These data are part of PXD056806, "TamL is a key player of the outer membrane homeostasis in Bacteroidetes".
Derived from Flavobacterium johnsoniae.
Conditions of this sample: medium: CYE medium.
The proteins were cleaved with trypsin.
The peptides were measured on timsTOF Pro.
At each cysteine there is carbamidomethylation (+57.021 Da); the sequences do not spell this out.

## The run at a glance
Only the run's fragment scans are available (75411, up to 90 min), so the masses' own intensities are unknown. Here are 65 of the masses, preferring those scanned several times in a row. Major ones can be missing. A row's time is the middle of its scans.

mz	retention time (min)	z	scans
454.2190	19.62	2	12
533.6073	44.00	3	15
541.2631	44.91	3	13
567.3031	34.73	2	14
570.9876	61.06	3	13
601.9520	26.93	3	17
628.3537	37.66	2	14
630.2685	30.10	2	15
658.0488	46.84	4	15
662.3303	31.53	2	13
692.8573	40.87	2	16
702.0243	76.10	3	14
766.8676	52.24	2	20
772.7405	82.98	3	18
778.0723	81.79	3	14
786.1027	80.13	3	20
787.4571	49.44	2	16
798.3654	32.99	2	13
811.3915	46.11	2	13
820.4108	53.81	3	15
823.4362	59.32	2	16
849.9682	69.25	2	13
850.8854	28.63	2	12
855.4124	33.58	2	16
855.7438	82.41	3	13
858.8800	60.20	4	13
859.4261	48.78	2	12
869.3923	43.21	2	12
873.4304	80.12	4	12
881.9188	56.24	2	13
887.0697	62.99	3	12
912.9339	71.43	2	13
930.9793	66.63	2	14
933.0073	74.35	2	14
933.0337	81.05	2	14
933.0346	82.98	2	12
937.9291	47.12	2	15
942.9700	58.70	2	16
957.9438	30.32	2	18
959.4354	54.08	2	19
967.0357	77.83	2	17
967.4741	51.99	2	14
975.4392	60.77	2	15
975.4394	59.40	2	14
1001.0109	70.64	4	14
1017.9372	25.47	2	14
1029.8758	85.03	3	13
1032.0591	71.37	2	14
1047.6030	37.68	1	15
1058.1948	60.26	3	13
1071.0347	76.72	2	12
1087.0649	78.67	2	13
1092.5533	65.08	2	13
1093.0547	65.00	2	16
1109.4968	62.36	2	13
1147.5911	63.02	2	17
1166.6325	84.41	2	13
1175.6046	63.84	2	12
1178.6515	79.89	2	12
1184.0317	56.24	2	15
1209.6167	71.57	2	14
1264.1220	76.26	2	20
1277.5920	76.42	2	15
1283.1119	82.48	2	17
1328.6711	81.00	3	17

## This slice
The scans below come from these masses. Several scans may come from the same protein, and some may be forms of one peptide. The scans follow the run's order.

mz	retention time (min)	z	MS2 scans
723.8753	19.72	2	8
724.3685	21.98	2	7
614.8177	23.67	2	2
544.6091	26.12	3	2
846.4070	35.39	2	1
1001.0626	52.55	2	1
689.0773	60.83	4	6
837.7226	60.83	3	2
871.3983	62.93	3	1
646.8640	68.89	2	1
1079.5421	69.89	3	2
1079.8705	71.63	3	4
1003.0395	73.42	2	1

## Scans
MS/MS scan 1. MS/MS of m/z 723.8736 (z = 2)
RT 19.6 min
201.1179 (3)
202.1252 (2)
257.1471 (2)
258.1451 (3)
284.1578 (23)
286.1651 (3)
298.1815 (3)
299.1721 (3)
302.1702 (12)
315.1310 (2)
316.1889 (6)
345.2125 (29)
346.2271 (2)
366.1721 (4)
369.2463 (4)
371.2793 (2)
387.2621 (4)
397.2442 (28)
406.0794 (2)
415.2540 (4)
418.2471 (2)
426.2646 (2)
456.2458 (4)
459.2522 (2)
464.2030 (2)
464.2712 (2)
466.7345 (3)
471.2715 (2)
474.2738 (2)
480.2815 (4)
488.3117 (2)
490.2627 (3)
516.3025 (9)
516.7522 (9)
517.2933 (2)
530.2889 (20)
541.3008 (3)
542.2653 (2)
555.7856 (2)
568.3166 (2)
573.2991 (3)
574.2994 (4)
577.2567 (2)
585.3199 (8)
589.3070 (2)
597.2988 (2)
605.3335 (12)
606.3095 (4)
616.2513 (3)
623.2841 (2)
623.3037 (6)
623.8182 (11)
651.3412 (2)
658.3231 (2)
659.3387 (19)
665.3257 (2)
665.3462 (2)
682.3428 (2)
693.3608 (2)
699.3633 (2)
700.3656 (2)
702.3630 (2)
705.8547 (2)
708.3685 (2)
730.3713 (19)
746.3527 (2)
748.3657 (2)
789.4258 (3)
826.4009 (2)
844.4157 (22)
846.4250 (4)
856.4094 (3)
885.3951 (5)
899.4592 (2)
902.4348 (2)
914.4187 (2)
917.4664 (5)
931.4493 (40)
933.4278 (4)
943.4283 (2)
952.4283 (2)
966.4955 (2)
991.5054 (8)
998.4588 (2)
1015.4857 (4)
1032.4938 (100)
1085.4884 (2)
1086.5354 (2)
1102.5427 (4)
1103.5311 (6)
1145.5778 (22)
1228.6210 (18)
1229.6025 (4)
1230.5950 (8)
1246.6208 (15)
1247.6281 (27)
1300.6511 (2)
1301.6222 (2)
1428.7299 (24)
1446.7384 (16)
Peak annotations:
| m/z | ion |
|---|---|
| 284.1578 | b3-H2O+ |
| 302.1702 | b3+ |
| 315.1310 | int NAE |
| 316.1889 | int TIT |
| 345.2125 | y3+ |
| 387.2621 | a4+ |
| 397.2442 | b4-H2O+ |
| 415.2540 | b4+ |
| 456.2458 | y4-NH3+ |
| 516.3025 | b5+ |
| 516.7522 | y10++ |
| 530.2889 | y5+ |
| 573.2991 | y11++ |
| 585.3199 | b6-H2O+ |
| 623.8182 | y12++ |
| 659.3387 | y6+ |
| 699.3633 | b7-H2O+ |
| 730.3713 | y7+ |
| 826.4009 | y8-H2O+ |
| 844.4157 | y8+ |
| 899.4592 | b9-H2O+ |
| 914.4187 | y9-NH3+ |
| 917.4664 | b9+ |
| 931.4493 | y9+ |
| 1032.4938 | y10+ |
| 1102.5427 | b11+ |
| 1145.5778 | y11+ |
| 1228.6210 | y12-H2O+ |
| 1229.6025 | y12-NH3+ |
| 1246.6208 | y12+ |
| 1300.6511 | b13+ |
| 1446.7384 | parent+ |
Candidates, best first:
- TVTITSNAEGQPTK - high, 99%

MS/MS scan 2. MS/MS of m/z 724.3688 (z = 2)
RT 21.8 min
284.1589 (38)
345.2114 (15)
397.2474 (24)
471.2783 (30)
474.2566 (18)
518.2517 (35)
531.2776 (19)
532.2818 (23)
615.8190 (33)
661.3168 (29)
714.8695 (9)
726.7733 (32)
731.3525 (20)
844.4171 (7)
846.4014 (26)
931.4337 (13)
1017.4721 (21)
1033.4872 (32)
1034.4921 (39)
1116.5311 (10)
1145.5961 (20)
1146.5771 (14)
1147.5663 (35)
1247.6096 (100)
Relative to scan 1, this peptide measures about 0.99 Da heavier. Recurring here: scan 1's y3+. Moved by the same mass: that scan's y5+ to 531.2776, y7+ to 731.3525, y10+ to 1033.4872, y11+ to 1146.5771, y12+ to 1247.6096.
Peak annotations:
| m/z | ion |
|---|---|
| 284.1589 | b3-H2O+ |
| 345.2114 | y3+ |
| 397.2474 | b4-H2O+ |
| 474.2566 | y4+ |
| 531.2776 | y5+ |
| 731.3525 | y7+ |
| 1033.4872 | y10+ |
| 1034.4921 | y10+ M+1 |
| 1146.5771 | y11+ |
| 1247.6096 | y12+ |
Candidates, best first:
- TVTITSNAEGQ(+0.98)PTK - high, 98%

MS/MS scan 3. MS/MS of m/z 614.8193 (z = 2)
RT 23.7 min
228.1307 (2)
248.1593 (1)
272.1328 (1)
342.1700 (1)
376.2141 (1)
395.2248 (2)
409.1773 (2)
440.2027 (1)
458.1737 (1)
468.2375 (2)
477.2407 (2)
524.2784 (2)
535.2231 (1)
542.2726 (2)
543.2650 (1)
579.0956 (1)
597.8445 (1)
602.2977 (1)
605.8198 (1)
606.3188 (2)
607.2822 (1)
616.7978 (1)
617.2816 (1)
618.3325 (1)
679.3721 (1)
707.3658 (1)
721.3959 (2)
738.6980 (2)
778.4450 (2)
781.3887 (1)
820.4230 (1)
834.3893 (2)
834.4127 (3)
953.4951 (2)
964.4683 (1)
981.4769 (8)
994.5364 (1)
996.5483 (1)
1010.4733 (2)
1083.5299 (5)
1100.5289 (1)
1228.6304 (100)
Peak annotations:
| m/z | ion |
|---|---|
| 248.1593 | y2+ |
| 395.2248 | y3+ |
| 524.2784 | y10-H2O++ |
| 605.8198 | parent-H2O++ |
| 606.3188 | parent-H2O++ M+1 |
| 607.2822 | b5+ |
| 778.4450 | y7+ |
| 834.4127 | b8+ |
| 964.4683 | b9-NH3+ |
| 981.4769 | b9+ |
| 994.5364 | y9+ |
| 1228.6304 | parent+ |
Candidates, best first:
- YATDRVGAFTK - fairly high, 90%

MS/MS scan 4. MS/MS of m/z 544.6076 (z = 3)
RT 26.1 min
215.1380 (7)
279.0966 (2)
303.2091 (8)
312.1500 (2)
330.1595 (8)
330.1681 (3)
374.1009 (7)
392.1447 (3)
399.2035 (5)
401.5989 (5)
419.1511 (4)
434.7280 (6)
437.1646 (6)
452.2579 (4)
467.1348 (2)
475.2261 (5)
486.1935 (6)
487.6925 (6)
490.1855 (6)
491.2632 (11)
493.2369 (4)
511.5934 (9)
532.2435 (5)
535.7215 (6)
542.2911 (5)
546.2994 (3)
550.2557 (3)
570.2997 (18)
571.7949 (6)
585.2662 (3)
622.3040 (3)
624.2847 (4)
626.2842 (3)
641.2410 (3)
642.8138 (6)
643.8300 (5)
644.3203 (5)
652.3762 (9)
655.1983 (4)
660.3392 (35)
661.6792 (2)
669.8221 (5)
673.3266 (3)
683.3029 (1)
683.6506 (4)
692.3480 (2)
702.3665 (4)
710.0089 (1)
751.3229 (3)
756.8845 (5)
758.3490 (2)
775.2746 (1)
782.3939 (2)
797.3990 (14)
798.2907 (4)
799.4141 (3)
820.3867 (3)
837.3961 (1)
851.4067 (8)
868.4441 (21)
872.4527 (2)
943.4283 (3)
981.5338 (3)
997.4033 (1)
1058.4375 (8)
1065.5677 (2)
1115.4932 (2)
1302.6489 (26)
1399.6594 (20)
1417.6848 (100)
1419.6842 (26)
Peak annotations:
| m/z | ion |
|---|---|
| 215.1380 | b2+ |
| 279.0966 | int DY |
| 303.2091 | y2+ |
| 312.1500 | b3-H2O+ |
| 330.1681 | b3+ |
| 399.2035 | y7++ |
| 434.7280 | y8++ |
| 437.1646 | int DYGT |
| 475.2261 | b4-H2O+ |
| 491.2632 | y9++ |
| 493.2369 | b4+ |
| 532.2435 | b5-H2O+ |
| 546.2994 | y5+ |
| 550.2557 | b5+ |
| 570.2997 | y11++ |
| 642.8138 | y12-H2O++ |
| 660.3392 | y6+ |
| 756.8845 | y14-H2O++ |
| 797.3990 | y7+ |
| 851.4067 | y8-NH3+ |
| 868.4441 | y8+ |
| 981.5338 | y9+ |
| 1302.6489 | y12+ |
| 1399.6594 | y13-H2O+ |
| 1417.6848 | y13+ |
Candidates, best first:
- TIDYGTIAHNADGKR - high, 99%

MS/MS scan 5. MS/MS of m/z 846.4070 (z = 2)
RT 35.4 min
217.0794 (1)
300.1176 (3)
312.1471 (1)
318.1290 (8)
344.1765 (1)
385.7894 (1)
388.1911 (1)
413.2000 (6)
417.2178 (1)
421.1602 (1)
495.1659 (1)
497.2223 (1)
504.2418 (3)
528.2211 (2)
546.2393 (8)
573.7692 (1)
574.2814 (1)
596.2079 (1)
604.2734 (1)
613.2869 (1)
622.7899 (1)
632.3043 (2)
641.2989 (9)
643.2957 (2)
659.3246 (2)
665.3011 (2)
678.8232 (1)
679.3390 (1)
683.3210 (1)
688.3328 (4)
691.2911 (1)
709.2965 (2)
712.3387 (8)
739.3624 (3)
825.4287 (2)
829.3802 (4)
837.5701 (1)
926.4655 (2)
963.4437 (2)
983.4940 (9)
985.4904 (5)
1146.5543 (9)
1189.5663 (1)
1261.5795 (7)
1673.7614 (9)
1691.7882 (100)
Peak annotations:
| m/z | ion |
|---|---|
| 217.0794 | b2+ |
| 300.1176 | b3-H2O+ |
| 318.1290 | b3+ |
| 413.2000 | b4-H2O+ |
| 504.2418 | y5+ |
| 528.2211 | b5-H2O+ |
| 546.2393 | b5+ |
| 573.7692 | y11++ |
| 622.7899 | y12-NH3++ |
| 641.2989 | y6+ |
| 643.2957 | b12-NH3++ |
| 678.8232 | y13-H2O++ |
| 691.2911 | b6-H2O+ |
| 709.2965 | b6+ |
| 712.3387 | y7+ |
| 825.4287 | y8+ |
| 926.4655 | y9+ |
| 983.4940 | y10+ |
| 1146.5543 | y11+ |
| 1261.5795 | y12+ |
| 1691.7882 | parent+ |
Candidates, best first:
- SETIDYGTIAHNADGK - fairly high, 90%

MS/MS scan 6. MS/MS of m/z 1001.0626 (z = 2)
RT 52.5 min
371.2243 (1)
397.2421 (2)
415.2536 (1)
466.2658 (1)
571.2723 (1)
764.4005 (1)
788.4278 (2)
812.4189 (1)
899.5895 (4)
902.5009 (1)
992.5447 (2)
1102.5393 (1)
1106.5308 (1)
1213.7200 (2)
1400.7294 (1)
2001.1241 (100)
Relative to scan 1, the neutral mass is about 554.38 Da heavier. Recurring here: scan 1's b4+ and b11+. Shifted by that mass: scan 1's y3+ to 899.5895 (y8+ here), y6+ to 1213.7200 (y11+ here).
Peak annotations:
| m/z | ion |
|---|---|
| 397.2421 | b4-H2O+ |
| 415.2536 | b4+ |
| 764.4005 | b15++ |
| 788.4278 | b8+ |
| 812.4189 | b16-NH3++ |
| 899.5895 | y8+ |
| 992.5447 | parent-NH3++ |
| 1102.5393 | b11+ |
| 1213.7200 | y11+ |
| 2001.1241 | parent+ |
Candidates, best first:
- TVTITSNAEGQPTKVLTIK - low, 60%

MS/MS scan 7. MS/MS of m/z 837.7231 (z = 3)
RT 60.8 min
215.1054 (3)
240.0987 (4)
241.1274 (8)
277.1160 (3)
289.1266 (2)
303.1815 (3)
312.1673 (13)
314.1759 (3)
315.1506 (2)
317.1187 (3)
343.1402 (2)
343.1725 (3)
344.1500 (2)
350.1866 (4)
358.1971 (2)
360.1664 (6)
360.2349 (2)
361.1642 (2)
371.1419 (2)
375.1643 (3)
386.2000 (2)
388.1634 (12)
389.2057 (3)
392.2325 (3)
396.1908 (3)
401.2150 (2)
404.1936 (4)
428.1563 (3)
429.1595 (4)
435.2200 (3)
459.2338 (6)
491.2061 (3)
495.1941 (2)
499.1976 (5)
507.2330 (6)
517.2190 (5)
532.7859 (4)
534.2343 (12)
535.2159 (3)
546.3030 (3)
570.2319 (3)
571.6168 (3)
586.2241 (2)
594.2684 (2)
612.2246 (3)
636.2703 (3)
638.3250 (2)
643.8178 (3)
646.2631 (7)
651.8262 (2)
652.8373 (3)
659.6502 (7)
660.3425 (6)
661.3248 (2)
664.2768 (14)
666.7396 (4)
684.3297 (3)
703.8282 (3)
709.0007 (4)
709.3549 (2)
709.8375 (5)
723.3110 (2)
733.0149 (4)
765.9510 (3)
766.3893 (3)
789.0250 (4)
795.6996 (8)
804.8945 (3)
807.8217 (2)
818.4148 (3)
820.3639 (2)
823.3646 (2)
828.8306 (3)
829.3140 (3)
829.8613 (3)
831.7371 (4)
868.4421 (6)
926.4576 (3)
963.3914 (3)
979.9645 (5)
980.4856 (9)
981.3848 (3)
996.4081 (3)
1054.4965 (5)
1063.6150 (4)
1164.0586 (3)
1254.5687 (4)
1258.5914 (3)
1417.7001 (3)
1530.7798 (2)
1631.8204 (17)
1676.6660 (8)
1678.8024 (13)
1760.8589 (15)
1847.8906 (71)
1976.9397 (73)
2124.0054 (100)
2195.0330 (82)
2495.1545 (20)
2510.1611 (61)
Compared with scan 4, the neutral mass is about 879.35 Da heavier. Shared peaks include that scan's y5+, y6+, y8+ and y13+.
Peak annotations:
| m/z | ion |
|---|---|
| 360.2349 | y3+ |
| 388.1634 | b5+ |
| 517.2190 | b6-H2O+ |
| 532.7859 | y10-H2O++ |
| 546.3030 | y5+ |
| 646.2631 | b7-H2O+ |
| 651.8262 | y12++ |
| 660.3425 | y6+ |
| 664.2768 | b7+ |
| 709.3549 | y13++ |
| 868.4421 | y8+ |
| 963.3914 | b10-H2O+ |
| 979.9645 | y18-H2O++ |
| 981.3848 | b10+ |
| 1417.7001 | y13+ |
| 1530.7798 | y14+ |
| 1631.8204 | y15+ |
| 1760.8589 | y16+ |
| 1847.8906 | y17+ |
| 1976.9397 | y18+ |
| 2124.0054 | y19+ |
| 2195.0330 | y20+ |
Candidates, best first:
- GAGMAFESETIDYGTIAHNADGKR - high, 99%

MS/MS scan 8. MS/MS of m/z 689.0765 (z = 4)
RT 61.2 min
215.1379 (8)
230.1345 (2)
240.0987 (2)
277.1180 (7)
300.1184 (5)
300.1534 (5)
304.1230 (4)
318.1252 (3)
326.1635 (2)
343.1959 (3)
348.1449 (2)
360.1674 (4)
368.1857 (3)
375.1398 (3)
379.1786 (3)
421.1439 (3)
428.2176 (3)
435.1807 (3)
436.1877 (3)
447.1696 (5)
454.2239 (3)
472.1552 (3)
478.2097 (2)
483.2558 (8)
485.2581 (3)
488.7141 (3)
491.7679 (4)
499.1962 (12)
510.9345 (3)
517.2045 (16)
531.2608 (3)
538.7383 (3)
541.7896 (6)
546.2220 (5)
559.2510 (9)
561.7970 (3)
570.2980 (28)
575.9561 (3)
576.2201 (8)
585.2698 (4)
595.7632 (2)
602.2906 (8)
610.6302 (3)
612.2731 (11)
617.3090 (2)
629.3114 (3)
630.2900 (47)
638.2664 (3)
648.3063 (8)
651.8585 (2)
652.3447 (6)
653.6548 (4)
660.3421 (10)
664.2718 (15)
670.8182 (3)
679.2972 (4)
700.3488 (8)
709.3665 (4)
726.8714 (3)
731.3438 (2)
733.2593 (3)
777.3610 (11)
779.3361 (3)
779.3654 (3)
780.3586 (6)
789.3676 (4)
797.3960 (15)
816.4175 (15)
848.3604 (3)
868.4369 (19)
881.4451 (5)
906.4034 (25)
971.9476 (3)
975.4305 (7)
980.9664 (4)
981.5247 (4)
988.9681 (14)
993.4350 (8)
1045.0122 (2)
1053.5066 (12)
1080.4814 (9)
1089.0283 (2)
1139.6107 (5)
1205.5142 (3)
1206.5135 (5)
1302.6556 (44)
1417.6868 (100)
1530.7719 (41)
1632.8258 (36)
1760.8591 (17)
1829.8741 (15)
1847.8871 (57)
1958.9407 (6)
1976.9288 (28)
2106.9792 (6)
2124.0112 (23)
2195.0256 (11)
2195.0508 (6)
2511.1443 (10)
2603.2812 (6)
Relative to scan 7, this peptide measures about 242.13 Da heavier. Recurring here: that scan's y8+, y13+, y14+, y16+, y17+, y18+, y19+ and y20+. Moved by the same mass: scan 7's b5+ to 630.2900 (b7+ here), b7+ to 906.4034 (b9+ here).
Peak annotations:
| m/z | ion |
|---|---|
| 215.1379 | a2+ |
| 277.1180 | int FE |
| 300.1534 | b3+ |
| 343.1959 | int GTIA |
| 428.2176 | b5+ |
| 447.1696 | int ESET |
| 510.9345 | y14+++ |
| 531.2608 | a6+ |
| 541.7896 | y10++ |
| 559.2510 | b6+ |
| 561.7970 | y11-NH3++ |
| 570.2980 | y11++ |
| 612.2731 | b7-H2O+ |
| 630.2900 | b7+ |
| 660.3421 | y6+ |
| 700.3488 | y13-H2O++ |
| 777.3610 | b8+ |
| 797.3960 | y7+ |
| 816.4175 | y15++ |
| 868.4369 | y8+ |
| 906.4034 | b9+ |
| 975.4305 | b10-H2O+ |
| 981.5247 | y9+ |
| 988.9681 | y18++ |
| 993.4350 | b10+ |
| 1053.5066 | y19-H2O++ |
| 1089.0283 | y20-H2O++ |
| 1139.6107 | y11+ |
| 1205.5142 | b12-H2O+ |
| 1206.5135 | b12-H2O+ M+1 |
| 1302.6556 | y12+ |
| 1417.6868 | y13+ |
| 1530.7719 | y14+ |
| 1760.8591 | y16+ |
| 1829.8741 | y17-H2O+ |
| 1847.8871 | y17+ |
| 1958.9407 | y18-H2O+ |
| 1976.9288 | y18+ |
| 2106.9792 | y19-NH3+ |
| 2124.0112 | y19+ |
| 2195.0256 | y20+ |
| 2511.1443 | y24+ |
Candidates, best first:
- IEGAGMAFESETIDYGTIAHNADGKR - high, 99%

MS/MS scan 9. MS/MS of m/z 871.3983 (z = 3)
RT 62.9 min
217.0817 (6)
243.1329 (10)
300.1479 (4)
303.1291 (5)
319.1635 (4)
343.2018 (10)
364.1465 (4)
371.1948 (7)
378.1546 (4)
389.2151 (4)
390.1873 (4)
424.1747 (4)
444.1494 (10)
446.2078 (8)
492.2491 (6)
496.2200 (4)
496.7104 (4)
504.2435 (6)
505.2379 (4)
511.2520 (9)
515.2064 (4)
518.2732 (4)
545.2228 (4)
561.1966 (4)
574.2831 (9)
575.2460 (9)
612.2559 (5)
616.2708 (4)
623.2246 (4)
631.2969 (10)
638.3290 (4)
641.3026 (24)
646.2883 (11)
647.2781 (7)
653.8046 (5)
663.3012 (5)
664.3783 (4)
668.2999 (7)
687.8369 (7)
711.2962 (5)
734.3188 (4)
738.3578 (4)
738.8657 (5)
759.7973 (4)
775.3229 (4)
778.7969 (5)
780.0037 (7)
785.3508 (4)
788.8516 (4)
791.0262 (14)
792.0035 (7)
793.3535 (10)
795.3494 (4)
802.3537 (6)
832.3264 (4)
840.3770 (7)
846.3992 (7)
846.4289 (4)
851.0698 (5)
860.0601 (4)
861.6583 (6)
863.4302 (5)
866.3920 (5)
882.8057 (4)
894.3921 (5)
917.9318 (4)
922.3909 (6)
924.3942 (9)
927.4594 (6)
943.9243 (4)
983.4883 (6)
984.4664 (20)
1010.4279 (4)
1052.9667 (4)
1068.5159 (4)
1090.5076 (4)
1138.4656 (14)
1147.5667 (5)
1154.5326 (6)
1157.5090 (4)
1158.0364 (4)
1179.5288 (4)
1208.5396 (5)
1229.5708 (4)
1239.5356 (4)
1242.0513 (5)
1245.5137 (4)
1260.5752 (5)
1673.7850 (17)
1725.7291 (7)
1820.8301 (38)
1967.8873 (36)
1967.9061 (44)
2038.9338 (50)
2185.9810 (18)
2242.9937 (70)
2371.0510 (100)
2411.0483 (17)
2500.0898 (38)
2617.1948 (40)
Peak annotations:
| m/z | ion |
|---|---|
| 243.1329 | b2+ |
| 319.1635 | y3+ |
| 343.2018 | a4+ |
| 371.1948 | b4+ |
| 492.2491 | y10++ |
| 504.2435 | y5+ |
| 631.2969 | y12++ |
| 641.3026 | y6+ |
| 687.8369 | y13++ |
| 738.3578 | y14++ |
| 738.8657 | y14++ M+1 |
| 917.9318 | y17++ |
| 983.4883 | y10+ |
Candidates, best first:
- IEGAGMAFETETIDYGTIAHNADGK at M+1 - medium, 80%

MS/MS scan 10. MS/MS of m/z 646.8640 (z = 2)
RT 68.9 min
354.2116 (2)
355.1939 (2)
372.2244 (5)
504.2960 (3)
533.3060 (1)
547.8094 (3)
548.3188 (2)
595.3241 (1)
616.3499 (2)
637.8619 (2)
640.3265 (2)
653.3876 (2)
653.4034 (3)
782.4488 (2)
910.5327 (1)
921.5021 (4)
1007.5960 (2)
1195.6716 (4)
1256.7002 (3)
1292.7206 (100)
Peak annotations:
| m/z | ion |
|---|---|
| 354.2116 | y4-H2O+ |
| 355.1939 | y4-NH3+ |
| 372.2244 | y4+ |
| 504.2960 | y10++ |
| 547.8094 | y11++ |
| 637.8619 | parent-H2O++ |
| 640.3265 | b6+ |
| 653.4034 | y7+ |
| 782.4488 | y8+ |
| 910.5327 | y9+ |
| 921.5021 | b9+ |
| 1007.5960 | y10+ |
| 1195.6716 | y12+ |
| 1292.7206 | parent+ |
Candidates, best first:
- PTSPKEPIAPGAK - high, 99%

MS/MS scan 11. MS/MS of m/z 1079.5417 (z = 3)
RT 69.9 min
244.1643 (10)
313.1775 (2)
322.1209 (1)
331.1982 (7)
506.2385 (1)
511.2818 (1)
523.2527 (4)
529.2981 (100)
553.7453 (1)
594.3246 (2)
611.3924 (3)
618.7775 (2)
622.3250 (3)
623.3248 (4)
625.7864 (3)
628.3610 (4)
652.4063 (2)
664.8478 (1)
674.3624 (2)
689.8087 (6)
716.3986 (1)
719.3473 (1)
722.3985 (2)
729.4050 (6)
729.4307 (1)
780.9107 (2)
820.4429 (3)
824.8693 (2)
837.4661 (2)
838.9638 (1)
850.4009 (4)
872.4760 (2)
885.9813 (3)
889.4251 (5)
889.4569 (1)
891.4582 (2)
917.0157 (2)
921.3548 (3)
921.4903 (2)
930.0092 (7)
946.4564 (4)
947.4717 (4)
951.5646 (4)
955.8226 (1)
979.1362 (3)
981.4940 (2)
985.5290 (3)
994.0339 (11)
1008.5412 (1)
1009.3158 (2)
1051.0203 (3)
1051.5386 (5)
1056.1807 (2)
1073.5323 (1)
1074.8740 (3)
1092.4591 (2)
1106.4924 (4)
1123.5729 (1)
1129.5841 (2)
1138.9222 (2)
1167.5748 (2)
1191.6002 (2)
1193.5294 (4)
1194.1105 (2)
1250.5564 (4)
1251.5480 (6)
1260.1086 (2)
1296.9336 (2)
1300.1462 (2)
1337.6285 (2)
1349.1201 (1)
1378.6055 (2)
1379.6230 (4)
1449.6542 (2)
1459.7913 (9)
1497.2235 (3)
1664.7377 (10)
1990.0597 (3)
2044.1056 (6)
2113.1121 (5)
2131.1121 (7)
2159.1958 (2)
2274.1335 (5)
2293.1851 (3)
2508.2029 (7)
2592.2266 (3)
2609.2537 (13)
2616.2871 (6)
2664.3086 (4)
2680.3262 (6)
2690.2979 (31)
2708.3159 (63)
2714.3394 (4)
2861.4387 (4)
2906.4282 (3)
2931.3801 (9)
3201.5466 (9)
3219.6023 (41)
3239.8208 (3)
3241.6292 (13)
Peak annotations:
| m/z | ion |
|---|---|
| 244.1643 | y2+ |
| 331.1982 | y3+ |
| 511.2818 | y5-H2O+ |
| 523.2527 | b4+ |
| 529.2981 | y5+ |
| 553.7453 | y10++ |
| 594.3246 | a5+ |
| 622.3250 | b5+ |
| 625.7864 | y12++ |
| 628.3610 | y6+ |
| 652.4063 | int PLIITN |
| 664.8478 | b12-H2O++ |
| 689.8087 | y13++ |
| 719.3473 | b6-NH3+ |
| 729.4050 | y7+ |
| 837.4661 | b15++ |
| 850.4009 | b7+ |
| 885.9813 | b16-NH3++ |
| 889.4251 | y17++ |
| 889.4569 | y8+ |
| 921.4903 | b17-NH3++ |
| 930.0092 | b17++ |
| 946.4564 | y9+ |
| 985.5290 | b18-NH3++ |
| 994.0339 | b18++ |
| 1051.0203 | y20++ |
| 1073.5323 | parent-H2O+++ |
| 1106.4924 | y10+ |
| 1193.5294 | y11+ |
| 1194.1105 | y23++ |
| 1250.5564 | y12+ |
| 1378.6055 | y13+ |
| 1449.6542 | y14+ |
| 1459.7913 | b13+ |
| 1497.2235 | b28++ |
| 1664.7377 | y16+ |
| 2044.1056 | b19+ |
| 2113.1121 | b20-H2O+ |
| 2131.1121 | b20+ |
| 2274.1335 | b21-NH3+ |
| 2508.2029 | b23+ |
| 2592.2266 | b24-NH3+ |
| 2609.2537 | b24+ |
| 2680.3262 | a25+ |
| 2690.2979 | b25-H2O+ |
| 2708.3159 | b25+ |
| 2714.3394 | y26+ |
| 2861.4387 | y27+ |
| 2906.4282 | b27+ |
Candidates, best first:
- EFVFVNNGTKPLIITNAQGSCGCTVPTSPK - high, 99%

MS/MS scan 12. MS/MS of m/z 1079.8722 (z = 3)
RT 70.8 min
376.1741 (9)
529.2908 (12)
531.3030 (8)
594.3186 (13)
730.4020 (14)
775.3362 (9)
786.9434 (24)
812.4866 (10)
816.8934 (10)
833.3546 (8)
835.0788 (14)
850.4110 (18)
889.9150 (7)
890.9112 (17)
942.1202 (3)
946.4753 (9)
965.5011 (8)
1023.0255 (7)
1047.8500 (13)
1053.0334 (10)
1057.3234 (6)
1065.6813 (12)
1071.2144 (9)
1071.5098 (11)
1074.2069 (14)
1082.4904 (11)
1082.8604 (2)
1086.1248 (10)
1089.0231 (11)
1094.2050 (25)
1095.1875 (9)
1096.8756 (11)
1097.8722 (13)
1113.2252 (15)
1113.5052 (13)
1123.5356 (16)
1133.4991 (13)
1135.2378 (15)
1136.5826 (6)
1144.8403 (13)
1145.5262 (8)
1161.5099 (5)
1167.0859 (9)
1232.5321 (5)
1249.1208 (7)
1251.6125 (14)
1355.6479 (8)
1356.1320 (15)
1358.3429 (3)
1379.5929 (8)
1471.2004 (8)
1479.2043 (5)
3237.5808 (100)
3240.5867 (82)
Relative to scan 11, the neutral mass is about 0.99 Da heavier. Recurring here: scan 11's b7+, y5+ and y9+. Shifted by that mass, divided by the ion's charge: that scan's y13+ to 1379.5929, y17++ to 889.9150.
Peak annotations:
| m/z | ion |
|---|---|
| 529.2908 | y5+ |
| 730.4020 | b13++ |
| 786.9434 | b14++ |
| 833.3546 | y16++ |
| 850.4110 | b7+ |
| 889.9150 | y17++ |
| 946.4753 | y9+ |
| 1023.0255 | b19++ |
| 1074.2069 | parent-NH3+++ |
| 1136.5826 | b10+ |
| 1232.5321 | y12-H2O+ |
| 1251.6125 | y24++ |
| 1379.5929 | y13+ |
| 3237.5808 | parent+ |
Candidates, best first:
- EFVFVNNGTKPLIITNAQ(+0.98)GSCGCTVPTSPK - medium, 80%
- EFVFVNNGTKPLIITN(+0.98)AQGSCGCTVPTSPK - very low, 5%
The site of the modification is ambiguous.

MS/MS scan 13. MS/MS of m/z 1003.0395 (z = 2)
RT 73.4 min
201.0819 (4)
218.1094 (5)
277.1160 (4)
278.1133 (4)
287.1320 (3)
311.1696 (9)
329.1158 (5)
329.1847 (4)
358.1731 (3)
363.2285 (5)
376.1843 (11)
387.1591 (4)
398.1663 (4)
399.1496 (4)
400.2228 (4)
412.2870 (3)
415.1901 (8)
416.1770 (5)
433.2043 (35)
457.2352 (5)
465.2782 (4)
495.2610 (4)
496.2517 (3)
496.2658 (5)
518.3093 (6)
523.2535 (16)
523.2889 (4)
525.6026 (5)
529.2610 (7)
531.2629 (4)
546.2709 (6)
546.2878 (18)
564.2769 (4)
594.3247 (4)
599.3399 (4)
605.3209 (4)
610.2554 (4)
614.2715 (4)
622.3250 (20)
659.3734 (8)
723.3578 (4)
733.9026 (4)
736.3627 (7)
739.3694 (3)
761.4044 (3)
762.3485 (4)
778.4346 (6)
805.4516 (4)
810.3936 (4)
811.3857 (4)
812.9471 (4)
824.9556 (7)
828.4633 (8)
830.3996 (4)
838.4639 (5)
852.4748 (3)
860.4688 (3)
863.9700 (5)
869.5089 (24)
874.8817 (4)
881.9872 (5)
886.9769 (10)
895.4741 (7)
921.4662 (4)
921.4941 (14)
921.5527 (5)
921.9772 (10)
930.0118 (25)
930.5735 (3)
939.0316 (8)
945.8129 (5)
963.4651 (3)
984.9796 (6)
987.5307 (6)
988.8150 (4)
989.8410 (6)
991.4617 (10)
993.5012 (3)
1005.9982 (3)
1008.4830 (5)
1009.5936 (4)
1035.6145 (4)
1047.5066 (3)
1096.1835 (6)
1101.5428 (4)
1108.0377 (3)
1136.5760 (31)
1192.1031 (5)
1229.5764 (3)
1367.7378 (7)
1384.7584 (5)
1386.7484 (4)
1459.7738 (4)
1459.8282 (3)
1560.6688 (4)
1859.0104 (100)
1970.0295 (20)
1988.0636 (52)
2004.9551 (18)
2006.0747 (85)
Compared with scan 11, this peptide measures about 1231.54 Da lighter. Recurring here: that scan's b4+, b5+, b13+ and b17++. Moved by the same mass: that scan's y14+ to 218.1094 (y2+ here), y16+ to 433.2043 (y4+ here).
Peak annotations:
| m/z | ion |
|---|---|
| 218.1094 | y2+ |
| 277.1160 | b2+ |
| 311.1696 | int ITN-H2O |
| 329.1847 | int ITN |
| 358.1731 | b3-H2O+ |
| 376.1843 | b3+ |
| 387.1591 | int NNGT |
| 415.1901 | y4-H2O+ |
| 416.1770 | y4-NH3+ |
| 433.2043 | y4+ |
| 495.2610 | a4+ |
| 523.2535 | b4+ |
| 529.2610 | y5-NH3+ |
| 546.2878 | y5+ |
| 594.3247 | a5+ |
| 622.3250 | b5+ |
| 659.3734 | y6+ |
| 736.3627 | b6+ |
| 778.4346 | b14-NH3++ |
| 828.4633 | b15-H2O++ |
| 852.4748 | y8-NH3+ |
| 869.5089 | y8+ |
| 921.4941 | b17-NH3++ |
| 930.0118 | b17++ |
| 991.4617 | b9-NH3+ |
| 1008.4830 | b9+ |
| 1136.5760 | b10+ |
| 1459.7738 | b13+ |
| 1859.0104 | b17+ |
Candidates, best first:
- EFVFVNNGTKPLIITNAQ - high, 98%

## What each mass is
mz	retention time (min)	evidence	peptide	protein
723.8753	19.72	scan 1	TVTITSNAEGQPTK	DUF1573 domain-containing protein (A5FJ62)
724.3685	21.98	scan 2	TVTITSNAEGQ(+0.98)PTK	DUF1573 domain-containing protein (A5FJ62)
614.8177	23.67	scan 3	YATDRVGAFTK	DUF1573 domain-containing protein (A5FJ62)
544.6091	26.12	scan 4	TIDYGTIAHNADGKR	DUF1573 domain-containing protein (A5FJ62)
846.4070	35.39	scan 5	SETIDYGTIAHNADGK	DUF1573 domain-containing protein (A5FJ62)
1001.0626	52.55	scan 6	TVTITSNAEGQPTKVLTIK (uncertain)	DUF1573 domain-containing protein (A5FJ62), if the peptide is right
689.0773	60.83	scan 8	IEGAGMAFESETIDYGTIAHNADGKR	DUF1573 domain-containing protein (A5FJ62)
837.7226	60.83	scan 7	GAGMAFESETIDYGTIAHNADGKR	DUF1573 domain-containing protein (A5FJ62)
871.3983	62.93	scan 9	IEGAGMAFETETIDYGTIAHNADGK at M+1 (uncertain)	a variant or close relative of DUF1573 domain-containing protein (A5FJ62), if the peptide is right
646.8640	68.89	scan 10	PTSPKEPIAPGAK	DUF1573 domain-containing protein (A5FJ62)
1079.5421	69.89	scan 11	EFVFVNNGTKPLIITNAQGSCGCTVPTSPK	DUF1573 domain-containing protein (A5FJ62)
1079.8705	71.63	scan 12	EFVFVNNGTKPLIITNAQ(+0.98)GSCGCTVPTSPK (site uncertain)	DUF1573 domain-containing protein (A5FJ62)
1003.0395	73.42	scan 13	EFVFVNNGTKPLIITNAQ	DUF1573 domain-containing protein (A5FJ62)

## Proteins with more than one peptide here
- Scans 1, 2, 3, 4, 5, 7, 8, 10, 11, 12 and 13: 9 peptides of DUF1573 domain-containing protein (Fjoh_1722, A5FJ62). These scans cover residues 36-99 and 106-130 of its 145 residues. Scans 6 and 9 may belong here too.